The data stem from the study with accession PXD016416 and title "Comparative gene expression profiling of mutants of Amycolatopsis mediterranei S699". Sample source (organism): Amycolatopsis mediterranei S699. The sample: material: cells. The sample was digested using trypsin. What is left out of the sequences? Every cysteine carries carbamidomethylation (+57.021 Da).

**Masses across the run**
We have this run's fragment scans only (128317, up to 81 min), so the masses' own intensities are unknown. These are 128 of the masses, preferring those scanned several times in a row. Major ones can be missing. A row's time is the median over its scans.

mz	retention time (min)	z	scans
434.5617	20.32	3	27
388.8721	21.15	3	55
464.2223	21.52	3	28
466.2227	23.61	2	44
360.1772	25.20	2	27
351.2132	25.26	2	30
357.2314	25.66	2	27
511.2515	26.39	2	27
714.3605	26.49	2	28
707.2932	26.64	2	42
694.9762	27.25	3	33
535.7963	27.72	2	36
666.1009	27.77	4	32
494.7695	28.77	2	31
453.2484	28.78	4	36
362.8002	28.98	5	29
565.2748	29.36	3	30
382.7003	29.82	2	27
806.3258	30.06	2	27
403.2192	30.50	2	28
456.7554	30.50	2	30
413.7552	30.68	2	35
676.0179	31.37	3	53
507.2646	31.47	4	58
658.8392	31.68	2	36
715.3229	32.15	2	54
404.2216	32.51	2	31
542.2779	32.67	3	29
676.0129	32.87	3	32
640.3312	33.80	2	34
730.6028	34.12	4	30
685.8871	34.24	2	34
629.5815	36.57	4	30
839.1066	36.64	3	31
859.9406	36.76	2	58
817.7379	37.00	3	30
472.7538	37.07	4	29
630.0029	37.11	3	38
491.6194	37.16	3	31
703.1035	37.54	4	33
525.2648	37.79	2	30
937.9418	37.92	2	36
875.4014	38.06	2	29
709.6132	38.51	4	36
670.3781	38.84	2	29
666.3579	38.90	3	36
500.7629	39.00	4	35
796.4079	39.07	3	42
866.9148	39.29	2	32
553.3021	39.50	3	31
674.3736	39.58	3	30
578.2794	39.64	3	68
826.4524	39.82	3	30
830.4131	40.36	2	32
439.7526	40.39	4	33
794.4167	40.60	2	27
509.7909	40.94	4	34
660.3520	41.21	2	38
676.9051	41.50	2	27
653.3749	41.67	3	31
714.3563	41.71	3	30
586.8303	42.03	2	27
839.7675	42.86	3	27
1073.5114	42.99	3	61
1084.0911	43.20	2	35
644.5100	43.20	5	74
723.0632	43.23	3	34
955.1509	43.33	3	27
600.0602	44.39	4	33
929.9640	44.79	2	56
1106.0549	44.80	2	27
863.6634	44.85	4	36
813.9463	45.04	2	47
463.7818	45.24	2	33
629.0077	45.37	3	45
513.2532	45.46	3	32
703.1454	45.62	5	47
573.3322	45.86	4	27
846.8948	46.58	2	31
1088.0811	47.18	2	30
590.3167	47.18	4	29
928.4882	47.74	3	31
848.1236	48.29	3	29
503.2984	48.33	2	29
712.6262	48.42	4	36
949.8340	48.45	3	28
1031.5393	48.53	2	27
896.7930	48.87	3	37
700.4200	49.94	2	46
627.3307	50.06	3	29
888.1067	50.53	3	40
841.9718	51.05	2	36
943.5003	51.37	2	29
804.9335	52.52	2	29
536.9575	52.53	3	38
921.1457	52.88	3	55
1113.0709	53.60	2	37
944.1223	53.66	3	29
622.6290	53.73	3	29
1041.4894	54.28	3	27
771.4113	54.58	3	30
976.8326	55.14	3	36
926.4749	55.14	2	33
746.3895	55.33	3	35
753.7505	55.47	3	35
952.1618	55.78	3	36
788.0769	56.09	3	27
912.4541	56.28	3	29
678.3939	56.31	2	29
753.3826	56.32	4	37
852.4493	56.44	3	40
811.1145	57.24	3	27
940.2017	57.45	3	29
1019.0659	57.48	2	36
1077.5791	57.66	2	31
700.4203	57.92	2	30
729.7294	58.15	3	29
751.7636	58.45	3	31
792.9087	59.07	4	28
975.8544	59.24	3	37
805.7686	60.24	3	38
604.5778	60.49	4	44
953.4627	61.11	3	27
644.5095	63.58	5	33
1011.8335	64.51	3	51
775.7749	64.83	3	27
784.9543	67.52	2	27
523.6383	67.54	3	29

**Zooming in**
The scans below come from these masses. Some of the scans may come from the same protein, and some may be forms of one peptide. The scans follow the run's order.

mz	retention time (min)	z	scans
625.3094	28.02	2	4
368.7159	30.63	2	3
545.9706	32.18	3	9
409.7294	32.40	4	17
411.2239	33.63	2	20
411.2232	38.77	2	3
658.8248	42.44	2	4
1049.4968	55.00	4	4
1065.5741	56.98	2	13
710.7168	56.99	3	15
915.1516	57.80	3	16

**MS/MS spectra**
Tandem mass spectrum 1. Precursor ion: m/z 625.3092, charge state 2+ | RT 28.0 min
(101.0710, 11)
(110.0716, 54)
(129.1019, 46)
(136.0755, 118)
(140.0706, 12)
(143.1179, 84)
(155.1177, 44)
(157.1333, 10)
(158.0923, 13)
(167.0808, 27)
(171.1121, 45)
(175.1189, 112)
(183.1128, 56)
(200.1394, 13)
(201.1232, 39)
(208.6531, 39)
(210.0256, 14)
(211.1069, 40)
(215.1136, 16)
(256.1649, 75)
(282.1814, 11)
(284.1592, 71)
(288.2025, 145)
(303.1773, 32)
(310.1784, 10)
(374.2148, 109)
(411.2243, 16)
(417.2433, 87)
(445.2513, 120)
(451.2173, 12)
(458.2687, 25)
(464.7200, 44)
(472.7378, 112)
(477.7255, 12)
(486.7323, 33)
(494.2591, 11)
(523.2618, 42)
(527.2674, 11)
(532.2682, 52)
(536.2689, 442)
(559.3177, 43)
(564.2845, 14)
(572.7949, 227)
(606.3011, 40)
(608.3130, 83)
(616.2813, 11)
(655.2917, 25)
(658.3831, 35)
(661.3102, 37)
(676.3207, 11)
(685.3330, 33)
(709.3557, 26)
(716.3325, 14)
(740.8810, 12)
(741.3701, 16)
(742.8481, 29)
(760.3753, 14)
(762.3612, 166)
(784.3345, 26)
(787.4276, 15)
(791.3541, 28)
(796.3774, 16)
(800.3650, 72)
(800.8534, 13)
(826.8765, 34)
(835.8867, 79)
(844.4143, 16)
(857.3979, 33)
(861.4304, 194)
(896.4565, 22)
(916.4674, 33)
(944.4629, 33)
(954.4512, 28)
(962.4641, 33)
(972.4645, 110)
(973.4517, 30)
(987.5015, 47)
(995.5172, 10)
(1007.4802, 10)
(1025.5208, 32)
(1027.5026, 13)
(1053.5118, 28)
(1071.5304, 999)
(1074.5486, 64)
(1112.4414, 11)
Labelled peaks: nothing assigned
Suggested sequence: no reliable match

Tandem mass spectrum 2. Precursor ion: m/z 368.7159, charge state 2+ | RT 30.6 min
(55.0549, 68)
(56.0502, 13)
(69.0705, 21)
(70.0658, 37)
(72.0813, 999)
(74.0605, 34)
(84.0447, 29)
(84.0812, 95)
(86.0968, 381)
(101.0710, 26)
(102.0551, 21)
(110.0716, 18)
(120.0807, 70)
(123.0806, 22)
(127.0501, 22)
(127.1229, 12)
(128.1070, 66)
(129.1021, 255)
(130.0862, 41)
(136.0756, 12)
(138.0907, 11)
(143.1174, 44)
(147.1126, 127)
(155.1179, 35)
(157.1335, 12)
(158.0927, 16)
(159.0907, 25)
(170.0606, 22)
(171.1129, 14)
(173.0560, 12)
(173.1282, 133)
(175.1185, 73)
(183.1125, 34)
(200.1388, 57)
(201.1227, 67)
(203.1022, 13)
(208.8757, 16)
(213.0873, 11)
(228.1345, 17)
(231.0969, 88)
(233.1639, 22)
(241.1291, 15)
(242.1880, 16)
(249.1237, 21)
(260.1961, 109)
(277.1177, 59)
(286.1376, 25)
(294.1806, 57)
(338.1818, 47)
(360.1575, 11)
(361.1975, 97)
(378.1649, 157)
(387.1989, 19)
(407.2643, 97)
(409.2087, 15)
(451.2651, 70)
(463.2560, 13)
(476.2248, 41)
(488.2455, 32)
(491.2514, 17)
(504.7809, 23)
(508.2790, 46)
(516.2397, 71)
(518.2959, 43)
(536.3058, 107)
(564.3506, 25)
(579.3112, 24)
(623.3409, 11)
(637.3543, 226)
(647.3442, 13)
Labelled peaks: nothing assigned
Suggested sequence: not identified

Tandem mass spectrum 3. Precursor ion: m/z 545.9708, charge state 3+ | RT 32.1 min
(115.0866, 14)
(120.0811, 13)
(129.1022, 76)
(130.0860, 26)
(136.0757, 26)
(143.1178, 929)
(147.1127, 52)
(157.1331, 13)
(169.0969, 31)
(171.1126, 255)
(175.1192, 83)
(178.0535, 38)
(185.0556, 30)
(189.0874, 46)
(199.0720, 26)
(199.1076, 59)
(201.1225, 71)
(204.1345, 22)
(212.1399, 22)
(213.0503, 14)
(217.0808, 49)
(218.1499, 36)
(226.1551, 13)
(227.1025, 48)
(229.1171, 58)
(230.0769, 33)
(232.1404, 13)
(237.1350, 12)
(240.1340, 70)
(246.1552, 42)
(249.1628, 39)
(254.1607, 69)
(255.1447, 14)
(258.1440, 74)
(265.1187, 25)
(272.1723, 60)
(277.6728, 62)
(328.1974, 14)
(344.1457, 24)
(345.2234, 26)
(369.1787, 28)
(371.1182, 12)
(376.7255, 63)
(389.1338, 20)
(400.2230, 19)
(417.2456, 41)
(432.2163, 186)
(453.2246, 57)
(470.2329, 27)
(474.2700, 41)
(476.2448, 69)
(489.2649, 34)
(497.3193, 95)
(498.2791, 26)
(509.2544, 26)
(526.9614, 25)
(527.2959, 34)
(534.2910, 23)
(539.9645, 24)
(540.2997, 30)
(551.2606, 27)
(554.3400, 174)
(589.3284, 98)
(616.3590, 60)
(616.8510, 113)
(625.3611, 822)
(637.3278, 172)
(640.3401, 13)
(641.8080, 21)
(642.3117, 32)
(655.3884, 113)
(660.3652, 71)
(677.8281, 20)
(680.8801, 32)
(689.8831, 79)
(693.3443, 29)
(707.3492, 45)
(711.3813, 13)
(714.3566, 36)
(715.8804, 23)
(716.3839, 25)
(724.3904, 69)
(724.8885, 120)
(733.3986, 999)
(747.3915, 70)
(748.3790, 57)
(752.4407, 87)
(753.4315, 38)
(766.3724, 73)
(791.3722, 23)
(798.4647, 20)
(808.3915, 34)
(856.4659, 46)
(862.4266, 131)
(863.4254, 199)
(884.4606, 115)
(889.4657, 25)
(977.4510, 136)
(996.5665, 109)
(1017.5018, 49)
Labelled peaks:
  120.0811 immonium F
  143.1178 a2
  171.1126 b2
  175.1192 y1
  189.0874 internal SE-CO
  199.0720 internal SE-H2O
  199.1076 internal PT
  201.1225 internal LS
  217.0808 internal SE
  226.1551 internal PK
  227.1025 internal EP
  240.1340 b3-H2O
  249.1628 y4 2+
  254.1607 y2-H2O
  255.1447 y2-NH3
  258.1440 b3
  272.1723 y2
  277.6728 y5 2+
  328.1974 y6 2+
  369.1787 b4-H2O
  376.7255 y7 2+
  470.2329 internal SEPR
  489.2649 y13 3+
  497.3193 y4
  498.2791 internal PRPF
  526.9614 y14 3+
  527.2959 y14 3+ 13C
  539.9645 prec-H2O 3+
  540.2997 prec-NH3 3+
  554.3400 y5
  616.3590 y11-H2O 2+
  616.8510 y11-NH3 2+
  625.3611 y11 2+
  640.3401 b6
  655.3884 y6
  680.8801 y12-H2O 2+
  689.8831 y12 2+
  724.3904 y13-H2O 2+
  724.8885 y13-NH3 2+
  733.3986 y13 2+
  752.4407 y7
  856.4659 a8
  884.4606 b8
  996.5665 y9
Suggested sequence: GLSEPRPFPTGPKPR [0.99]
Likely also present: IDDSALTEAR (2+), giving b2 229.1171, y2 246.1552, b3 344.1457, y4 476.2448, y5 589.3284, y6 660.3652, y8 862.4266, y9 977.4510

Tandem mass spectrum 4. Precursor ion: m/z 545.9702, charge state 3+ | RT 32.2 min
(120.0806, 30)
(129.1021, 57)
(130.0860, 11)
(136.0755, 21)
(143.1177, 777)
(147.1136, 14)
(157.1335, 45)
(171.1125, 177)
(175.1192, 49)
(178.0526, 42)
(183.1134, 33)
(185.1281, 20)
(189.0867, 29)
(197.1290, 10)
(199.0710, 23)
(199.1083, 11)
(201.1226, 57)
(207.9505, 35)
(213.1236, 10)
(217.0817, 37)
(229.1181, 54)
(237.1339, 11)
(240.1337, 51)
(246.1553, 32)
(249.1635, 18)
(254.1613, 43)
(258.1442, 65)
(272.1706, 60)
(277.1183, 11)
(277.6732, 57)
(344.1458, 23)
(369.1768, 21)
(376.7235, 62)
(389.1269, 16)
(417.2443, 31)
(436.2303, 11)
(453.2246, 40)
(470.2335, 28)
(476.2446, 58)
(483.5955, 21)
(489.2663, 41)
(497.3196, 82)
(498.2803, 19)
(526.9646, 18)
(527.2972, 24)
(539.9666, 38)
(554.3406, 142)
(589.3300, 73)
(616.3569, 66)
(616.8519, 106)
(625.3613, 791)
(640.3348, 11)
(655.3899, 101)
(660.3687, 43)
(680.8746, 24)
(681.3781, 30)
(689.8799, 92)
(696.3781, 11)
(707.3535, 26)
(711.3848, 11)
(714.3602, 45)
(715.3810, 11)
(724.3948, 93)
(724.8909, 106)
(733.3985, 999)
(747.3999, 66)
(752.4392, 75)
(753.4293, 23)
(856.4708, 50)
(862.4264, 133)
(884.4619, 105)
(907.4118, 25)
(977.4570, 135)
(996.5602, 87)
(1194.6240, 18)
Same precursor as scan 3 and at about the same time. Shared peaks include scan 3's y7, y7 2+, y9, y11 2+, y12 2+, y13 2+, y13 3+ and y14 3+.
Labelled peaks:
  120.0806 immonium F
  143.1177 a2
  171.1125 b2
  175.1192 y1
  183.1134 internal LS-H2O
  189.0867 internal SE-CO
  199.0710 internal SE-H2O
  199.1083 internal PT
  201.1226 internal LS
  217.0817 internal SE
  240.1337 b3-H2O
  249.1635 y4 2+
  254.1613 y2-H2O
  258.1442 b3
  272.1706 y2
  277.6732 y5 2+
  369.1768 b4-H2O
  376.7235 y7 2+
  470.2335 internal SEPR
  489.2663 y13 3+
  497.3196 y4
  498.2803 internal PRPF
  526.9646 y14 3+
  527.2972 y14 3+ 13C
  539.9666 prec-H2O 3+
  554.3406 y5
  616.3569 y11-H2O 2+
  616.8519 y11-NH3 2+
  625.3613 y11 2+
  640.3348 b6
  655.3899 y6
  680.8746 y12-H2O 2+
  681.3781 y12-H2O 2+ 13C
  689.8799 y12 2+
  696.3781 internal PRPFPT
  724.3948 y13-H2O 2+
  724.8909 y13-NH3 2+
  733.3985 y13 2+
  752.4392 y7
  856.4708 a8
  884.4619 b8
  996.5602 y9
Suggested sequence: GLSEPRPFPTGPKPR [0.99]
Likely also present: IDDSALTEAR (2+), giving b2 229.1181, y2 246.1553, b3 344.1458, y4 476.2446, y5 589.3300, y6 660.3687, y7 747.3999, y8 862.4264, y9 977.4570

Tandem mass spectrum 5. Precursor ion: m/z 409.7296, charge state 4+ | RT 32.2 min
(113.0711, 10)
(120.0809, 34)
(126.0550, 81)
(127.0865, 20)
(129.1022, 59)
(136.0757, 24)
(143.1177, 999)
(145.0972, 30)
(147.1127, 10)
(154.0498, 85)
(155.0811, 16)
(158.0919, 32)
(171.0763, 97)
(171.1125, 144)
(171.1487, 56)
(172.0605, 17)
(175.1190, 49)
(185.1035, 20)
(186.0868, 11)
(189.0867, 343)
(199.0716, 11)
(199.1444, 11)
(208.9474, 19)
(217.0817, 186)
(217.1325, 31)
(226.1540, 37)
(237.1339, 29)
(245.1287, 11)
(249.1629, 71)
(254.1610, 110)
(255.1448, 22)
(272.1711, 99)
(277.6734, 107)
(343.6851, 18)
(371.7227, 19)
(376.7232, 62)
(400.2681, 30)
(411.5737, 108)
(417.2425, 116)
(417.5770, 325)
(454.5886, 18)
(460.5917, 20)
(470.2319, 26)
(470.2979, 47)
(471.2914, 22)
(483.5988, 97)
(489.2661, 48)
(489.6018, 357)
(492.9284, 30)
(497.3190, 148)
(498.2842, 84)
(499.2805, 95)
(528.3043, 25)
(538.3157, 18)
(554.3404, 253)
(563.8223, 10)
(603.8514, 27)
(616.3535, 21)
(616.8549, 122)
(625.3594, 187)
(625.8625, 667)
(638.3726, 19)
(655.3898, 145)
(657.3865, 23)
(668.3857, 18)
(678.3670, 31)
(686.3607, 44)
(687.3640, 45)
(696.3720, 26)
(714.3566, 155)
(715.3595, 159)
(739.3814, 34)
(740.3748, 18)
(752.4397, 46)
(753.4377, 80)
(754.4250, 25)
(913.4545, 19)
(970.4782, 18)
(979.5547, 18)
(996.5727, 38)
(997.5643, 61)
The same neutral mass as scan 4, in a different charge state and at about the same time. The peaks in common include scan 4's y4 2+, y5, y5 2+, y6, y7, y7 2+, y11 2+ and y13 3+.
Labelled peaks:
  120.0809 immonium F
  127.0865 internal GP-CO
  143.1177 a2
  155.0811 internal GP
  158.0919 y1-NH3
  171.1125 b2
  175.1190 y1
  189.0867 internal SE-CO
  199.0716 internal SE-H2O
  217.0817 internal SE
  217.1325 internal PF-CO
  226.1540 internal PK
  245.1287 internal PF
  249.1629 y4 2+
  254.1610 y2-H2O
  255.1448 y2-NH3
  272.1711 y2
  277.6734 y5 2+
  376.7232 y7 2+
  400.2681 y3
  417.2425 y11 3+
  470.2319 internal SEPR
  489.2661 y13 3+
  497.3190 y4
  498.2842 internal PRPF
  554.3404 y5
  616.3535 y11-H2O 2+
  625.3594 y11 2+
  655.3898 y6
  752.4397 y7
Suggested sequence: GLSEPRPFPTGPKPR [0.99]

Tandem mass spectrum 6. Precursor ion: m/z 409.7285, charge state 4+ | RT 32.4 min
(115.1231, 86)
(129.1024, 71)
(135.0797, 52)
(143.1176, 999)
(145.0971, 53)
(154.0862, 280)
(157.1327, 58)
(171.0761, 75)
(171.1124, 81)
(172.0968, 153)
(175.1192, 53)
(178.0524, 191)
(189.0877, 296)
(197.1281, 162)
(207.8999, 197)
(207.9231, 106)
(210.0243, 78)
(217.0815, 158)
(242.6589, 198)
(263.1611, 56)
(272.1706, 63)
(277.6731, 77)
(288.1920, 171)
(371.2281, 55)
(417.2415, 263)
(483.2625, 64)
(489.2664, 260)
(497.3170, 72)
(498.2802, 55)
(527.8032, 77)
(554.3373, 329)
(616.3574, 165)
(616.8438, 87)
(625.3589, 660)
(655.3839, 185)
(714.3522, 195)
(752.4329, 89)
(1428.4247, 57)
Same neutral mass as scan 4, in a different charge state and at about the same time. Shared peaks include that scan's y2, y4, y5, y5 2+, y6, y7, y11 2+ and y13 3+.
Labelled peaks:
  143.1176 a2
  171.1124 b2
  175.1192 y1
  189.0877 internal SE-CO
  217.0815 internal SE
  272.1706 y2
  277.6731 y5 2+
  417.2415 y11 3+
  489.2664 y13 3+
  497.3170 y4
  498.2802 internal PRPF
  554.3373 y5
  616.3574 y11-H2O 2+
  616.8438 y11-NH3 2+
  625.3589 y11 2+
  655.3839 y6
  752.4329 y7
Suggested sequence: GLSEPRPFPTGPKPR [0.99]

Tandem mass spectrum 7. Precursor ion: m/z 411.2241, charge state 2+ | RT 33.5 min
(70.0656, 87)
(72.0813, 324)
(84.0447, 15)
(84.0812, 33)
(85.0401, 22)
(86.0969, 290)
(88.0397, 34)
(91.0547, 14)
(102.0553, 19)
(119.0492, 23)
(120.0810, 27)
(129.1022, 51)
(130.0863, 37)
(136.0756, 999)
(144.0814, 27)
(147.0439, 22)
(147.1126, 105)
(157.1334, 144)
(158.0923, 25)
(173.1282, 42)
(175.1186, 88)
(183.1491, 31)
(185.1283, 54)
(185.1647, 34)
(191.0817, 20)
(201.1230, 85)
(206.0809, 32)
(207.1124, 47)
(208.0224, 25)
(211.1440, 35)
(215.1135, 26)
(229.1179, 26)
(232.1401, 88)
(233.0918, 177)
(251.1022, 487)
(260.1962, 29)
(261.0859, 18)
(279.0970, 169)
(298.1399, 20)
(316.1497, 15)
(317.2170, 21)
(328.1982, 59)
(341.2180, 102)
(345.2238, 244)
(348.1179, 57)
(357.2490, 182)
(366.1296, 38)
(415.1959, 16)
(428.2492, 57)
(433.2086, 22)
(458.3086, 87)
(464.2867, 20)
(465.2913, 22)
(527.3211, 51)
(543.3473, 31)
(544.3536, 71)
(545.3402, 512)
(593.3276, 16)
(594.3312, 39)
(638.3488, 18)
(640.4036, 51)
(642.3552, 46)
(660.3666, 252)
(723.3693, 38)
Labelled peaks:
  70.0656 immonium P
  72.0813 immonium V
  84.0812 immonium K-NH3
  86.0969 immonium L/I
  88.0397 a1
  129.1022 y1-H2O
  130.0863 y1-NH3
  136.0756 immonium Y
  147.1126 y1
  183.1491 internal PL-CO
  211.1440 internal PL
  251.1022 a2
  260.1962 y2
  261.0859 b2-H2O
  279.0970 b2
  348.1179 b3-H2O
  357.2490 y3
  366.1296 b3
  543.3473 y5
Suggested sequence: DYSVPLK [0.95]
Likely also present: YDSILGR (2+), giving y1 175.1186, y2 232.1401, y3 345.2238, y4 458.3086, y5 545.3402, y6 660.3666

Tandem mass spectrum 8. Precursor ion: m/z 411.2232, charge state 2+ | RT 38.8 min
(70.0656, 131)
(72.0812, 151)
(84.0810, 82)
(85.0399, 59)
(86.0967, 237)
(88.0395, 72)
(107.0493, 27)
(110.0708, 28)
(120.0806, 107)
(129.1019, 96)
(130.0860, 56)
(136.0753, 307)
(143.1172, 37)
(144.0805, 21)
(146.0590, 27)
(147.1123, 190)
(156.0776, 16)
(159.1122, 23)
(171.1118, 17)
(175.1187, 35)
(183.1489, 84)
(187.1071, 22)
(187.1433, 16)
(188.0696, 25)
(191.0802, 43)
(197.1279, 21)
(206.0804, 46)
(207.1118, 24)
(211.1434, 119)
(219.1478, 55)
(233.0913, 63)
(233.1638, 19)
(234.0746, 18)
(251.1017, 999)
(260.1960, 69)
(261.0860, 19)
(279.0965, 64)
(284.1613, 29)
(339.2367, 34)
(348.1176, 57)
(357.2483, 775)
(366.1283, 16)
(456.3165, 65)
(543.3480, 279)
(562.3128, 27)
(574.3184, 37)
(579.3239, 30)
The same precursor as scan 7, but 5 min later. The peaks in common include scan 7's b2, b3, y1, y2, y3 and y5.
Labelled peaks:
  70.0656 immonium P
  72.0812 immonium V
  84.0810 immonium K-NH3
  86.0967 immonium L/I
  88.0395 a1
  129.1019 y1-H2O
  130.0860 y1-NH3
  136.0753 immonium Y
  147.1123 y1
  159.1122 internal SV-CO
  183.1489 internal PL-CO
  187.1071 internal SV
  197.1279 internal VP
  211.1434 internal PL
  251.1017 a2
  260.1960 y2
  261.0860 b2-H2O
  279.0965 b2
  284.1613 internal SVP
  339.2367 y3-H2O
  348.1176 b3-H2O
  357.2483 y3
  366.1283 b3
  456.3165 y4
  543.3480 y5
Suggested sequence: DYSVPLK [0.99]

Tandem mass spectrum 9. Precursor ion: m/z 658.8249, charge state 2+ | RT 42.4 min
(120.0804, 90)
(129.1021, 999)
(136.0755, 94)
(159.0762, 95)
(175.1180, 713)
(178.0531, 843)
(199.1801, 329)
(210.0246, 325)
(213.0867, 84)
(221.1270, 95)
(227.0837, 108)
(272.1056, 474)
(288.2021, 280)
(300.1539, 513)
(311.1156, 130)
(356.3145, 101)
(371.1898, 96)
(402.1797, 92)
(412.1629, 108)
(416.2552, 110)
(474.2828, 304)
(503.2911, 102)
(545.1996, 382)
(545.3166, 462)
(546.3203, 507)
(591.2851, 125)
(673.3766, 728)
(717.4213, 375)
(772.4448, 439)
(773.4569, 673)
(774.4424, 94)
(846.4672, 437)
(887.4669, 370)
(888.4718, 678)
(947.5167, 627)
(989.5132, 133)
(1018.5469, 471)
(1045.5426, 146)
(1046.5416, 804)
Labelled peaks: nothing assigned
Suggested sequence: unidentified
Seems to contain ions of: ADIATETLSAGLR (2+), giving y1 175.1180, y2 288.2021, b3 300.1539, b4 371.1898, y5 503.2911, y7 717.4213, y8 846.4672, y9 947.5167, y10 1018.5469

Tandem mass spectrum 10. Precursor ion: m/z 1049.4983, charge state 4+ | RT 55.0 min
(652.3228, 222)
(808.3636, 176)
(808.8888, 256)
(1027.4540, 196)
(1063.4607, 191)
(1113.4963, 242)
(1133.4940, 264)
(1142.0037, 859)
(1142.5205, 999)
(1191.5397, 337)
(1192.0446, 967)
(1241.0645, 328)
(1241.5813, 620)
Labelled peaks:
  652.3228 y11 2+
  1027.4540 y17 2+
  1113.4963 y19 2+
  1133.4940 y20-NH3 2+
  1142.0037 y20 2+
  1191.5397 y21 2+
  1241.0645 y22 2+
Suggested sequence: IVNSWNEWDTLQEVVVGTAENACFEPTEPGHRPQER [0.60]

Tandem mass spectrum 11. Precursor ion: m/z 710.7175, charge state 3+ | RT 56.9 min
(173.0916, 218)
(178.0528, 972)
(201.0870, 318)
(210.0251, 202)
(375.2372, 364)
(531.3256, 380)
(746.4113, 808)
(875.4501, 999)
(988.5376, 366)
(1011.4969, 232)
Labelled peaks:
  173.0916 a2
  201.0870 b2
  375.2372 y3
  531.3256 y5
  746.4113 y7
  875.4501 y8
  988.5376 y9
  1011.4969 b10-H2O
Suggested sequence: AEEELTGLVSLLESQGVTVR [0.90]

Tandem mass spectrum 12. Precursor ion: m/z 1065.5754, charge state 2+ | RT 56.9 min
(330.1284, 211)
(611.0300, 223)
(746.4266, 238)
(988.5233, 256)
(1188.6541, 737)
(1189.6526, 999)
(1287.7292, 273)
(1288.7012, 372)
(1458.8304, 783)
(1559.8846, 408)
Labelled peaks:
  330.1284 b3
  746.4266 y7
  988.5233 y9
  1188.6541 y11
  1189.6526 y11 13C
  1287.7292 y12
Suggested sequence: AEEELTGLVSLLESQGVTVR [0.90]

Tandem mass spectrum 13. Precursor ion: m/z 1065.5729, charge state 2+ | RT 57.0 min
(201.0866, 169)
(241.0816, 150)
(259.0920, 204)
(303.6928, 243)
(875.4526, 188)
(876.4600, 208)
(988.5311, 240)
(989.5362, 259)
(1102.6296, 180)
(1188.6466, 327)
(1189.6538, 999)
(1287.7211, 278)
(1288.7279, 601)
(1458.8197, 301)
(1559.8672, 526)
Same neutral mass as scan 11, at another charge and at about the same time. Recurring here: scan 11's b2, y8 and y9.
Labelled peaks:
  201.0866 b2
  875.4526 y8
  876.4600 y8 13C
  988.5311 y9
  989.5362 y9 13C
  1188.6466 y11
  1287.7211 y12
Suggested sequence: AEEELTGLVSLLESQGVTVR [0.90]

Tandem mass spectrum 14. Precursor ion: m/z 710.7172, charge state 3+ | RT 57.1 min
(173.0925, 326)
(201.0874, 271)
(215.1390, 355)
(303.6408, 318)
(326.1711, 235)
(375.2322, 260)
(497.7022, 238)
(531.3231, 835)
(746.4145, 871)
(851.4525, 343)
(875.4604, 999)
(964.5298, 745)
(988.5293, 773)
Same precursor as scan 11 and at about the same time. Shared peaks include that scan's b2, y3, y5, y7, y8 and y9.
Labelled peaks:
  173.0925 a2
  201.0874 b2
  215.1390 internal LT
  375.2322 y3
  531.3231 y5
  746.4145 y7
  875.4604 y8
  988.5293 y9
Suggested sequence: AEEELTGLVSLLESQGVTVR [0.90]

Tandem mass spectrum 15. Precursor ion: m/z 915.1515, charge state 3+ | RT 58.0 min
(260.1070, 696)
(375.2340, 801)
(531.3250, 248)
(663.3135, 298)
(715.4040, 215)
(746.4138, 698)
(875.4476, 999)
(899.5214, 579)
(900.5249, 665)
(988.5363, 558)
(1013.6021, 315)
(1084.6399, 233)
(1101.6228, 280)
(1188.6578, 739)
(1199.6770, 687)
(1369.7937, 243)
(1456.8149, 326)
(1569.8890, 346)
Compared with scan 12, the neutral mass is about 613.30 Da heavier. Shared peaks include that scan's y7, y9 and y11.
Labelled peaks:
  375.2340 y3
  531.3250 y5
  663.3135 b12-H2O 2+
  746.4138 y7
  875.4476 y8
  988.5363 y9
  1101.6228 y10
  1188.6578 y11
Suggested sequence: ELNEKAEEELTGLVSLLESQGVTVR [0.90]

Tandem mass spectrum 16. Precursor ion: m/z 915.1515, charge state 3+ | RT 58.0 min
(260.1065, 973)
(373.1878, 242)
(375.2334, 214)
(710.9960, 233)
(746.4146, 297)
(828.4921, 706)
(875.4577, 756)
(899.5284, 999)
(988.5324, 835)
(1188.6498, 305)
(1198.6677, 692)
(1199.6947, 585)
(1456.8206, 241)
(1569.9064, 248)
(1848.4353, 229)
The same precursor as scan 15 and at about the same time. The peaks in common include that scan's y3, y7, y8, y9 and y11.
Labelled peaks:
  375.2334 y3
  746.4146 y7
  875.4577 y8
  988.5324 y9
  1188.6498 y11
Suggested sequence: ELNEKAEEELTGLVSLLESQGVTVR [0.60]

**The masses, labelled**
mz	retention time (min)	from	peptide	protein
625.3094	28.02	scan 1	unassigned	-
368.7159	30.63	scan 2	unassigned	-
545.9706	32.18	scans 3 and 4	GLSEPRPFPTGPKPR	Glycine amidinotransferase (A0A9R0P264)
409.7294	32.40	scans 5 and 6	GLSEPRPFPTGPKPR	Glycine amidinotransferase (A0A9R0P264)
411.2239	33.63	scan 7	DYSVPLK	Glycine amidinotransferase (A0A9R0P264)
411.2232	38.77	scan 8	DYSVPLK	Glycine amidinotransferase (A0A9R0P264)
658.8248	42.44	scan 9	unassigned	-
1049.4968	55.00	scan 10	IVNSWNEWDTLQEVVVGTAENACFEPTEPGHRPQER (uncertain)	Glycine amidinotransferase (A0A9R0P264), if the peptide is right
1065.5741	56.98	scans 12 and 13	AEEELTGLVSLLESQGVTVR	Glycine amidinotransferase (A0A9R0P264)
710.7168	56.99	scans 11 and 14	AEEELTGLVSLLESQGVTVR	Glycine amidinotransferase (A0A9R0P264)
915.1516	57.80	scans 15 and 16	ELNEKAEEELTGLVSLLESQGVTVR	Glycine amidinotransferase (A0A9R0P264)

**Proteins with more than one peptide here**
- Scans 3, 4, 5, 6, 7, 8, 11, 12, 13, 14 and 15: 4 peptides of Glycine amidinotransferase (RAM_32010, A0A9R0P264). These scans cover residues 43-82 and 88-94 of its 376 residues. Scans 10 and 16 may belong here too.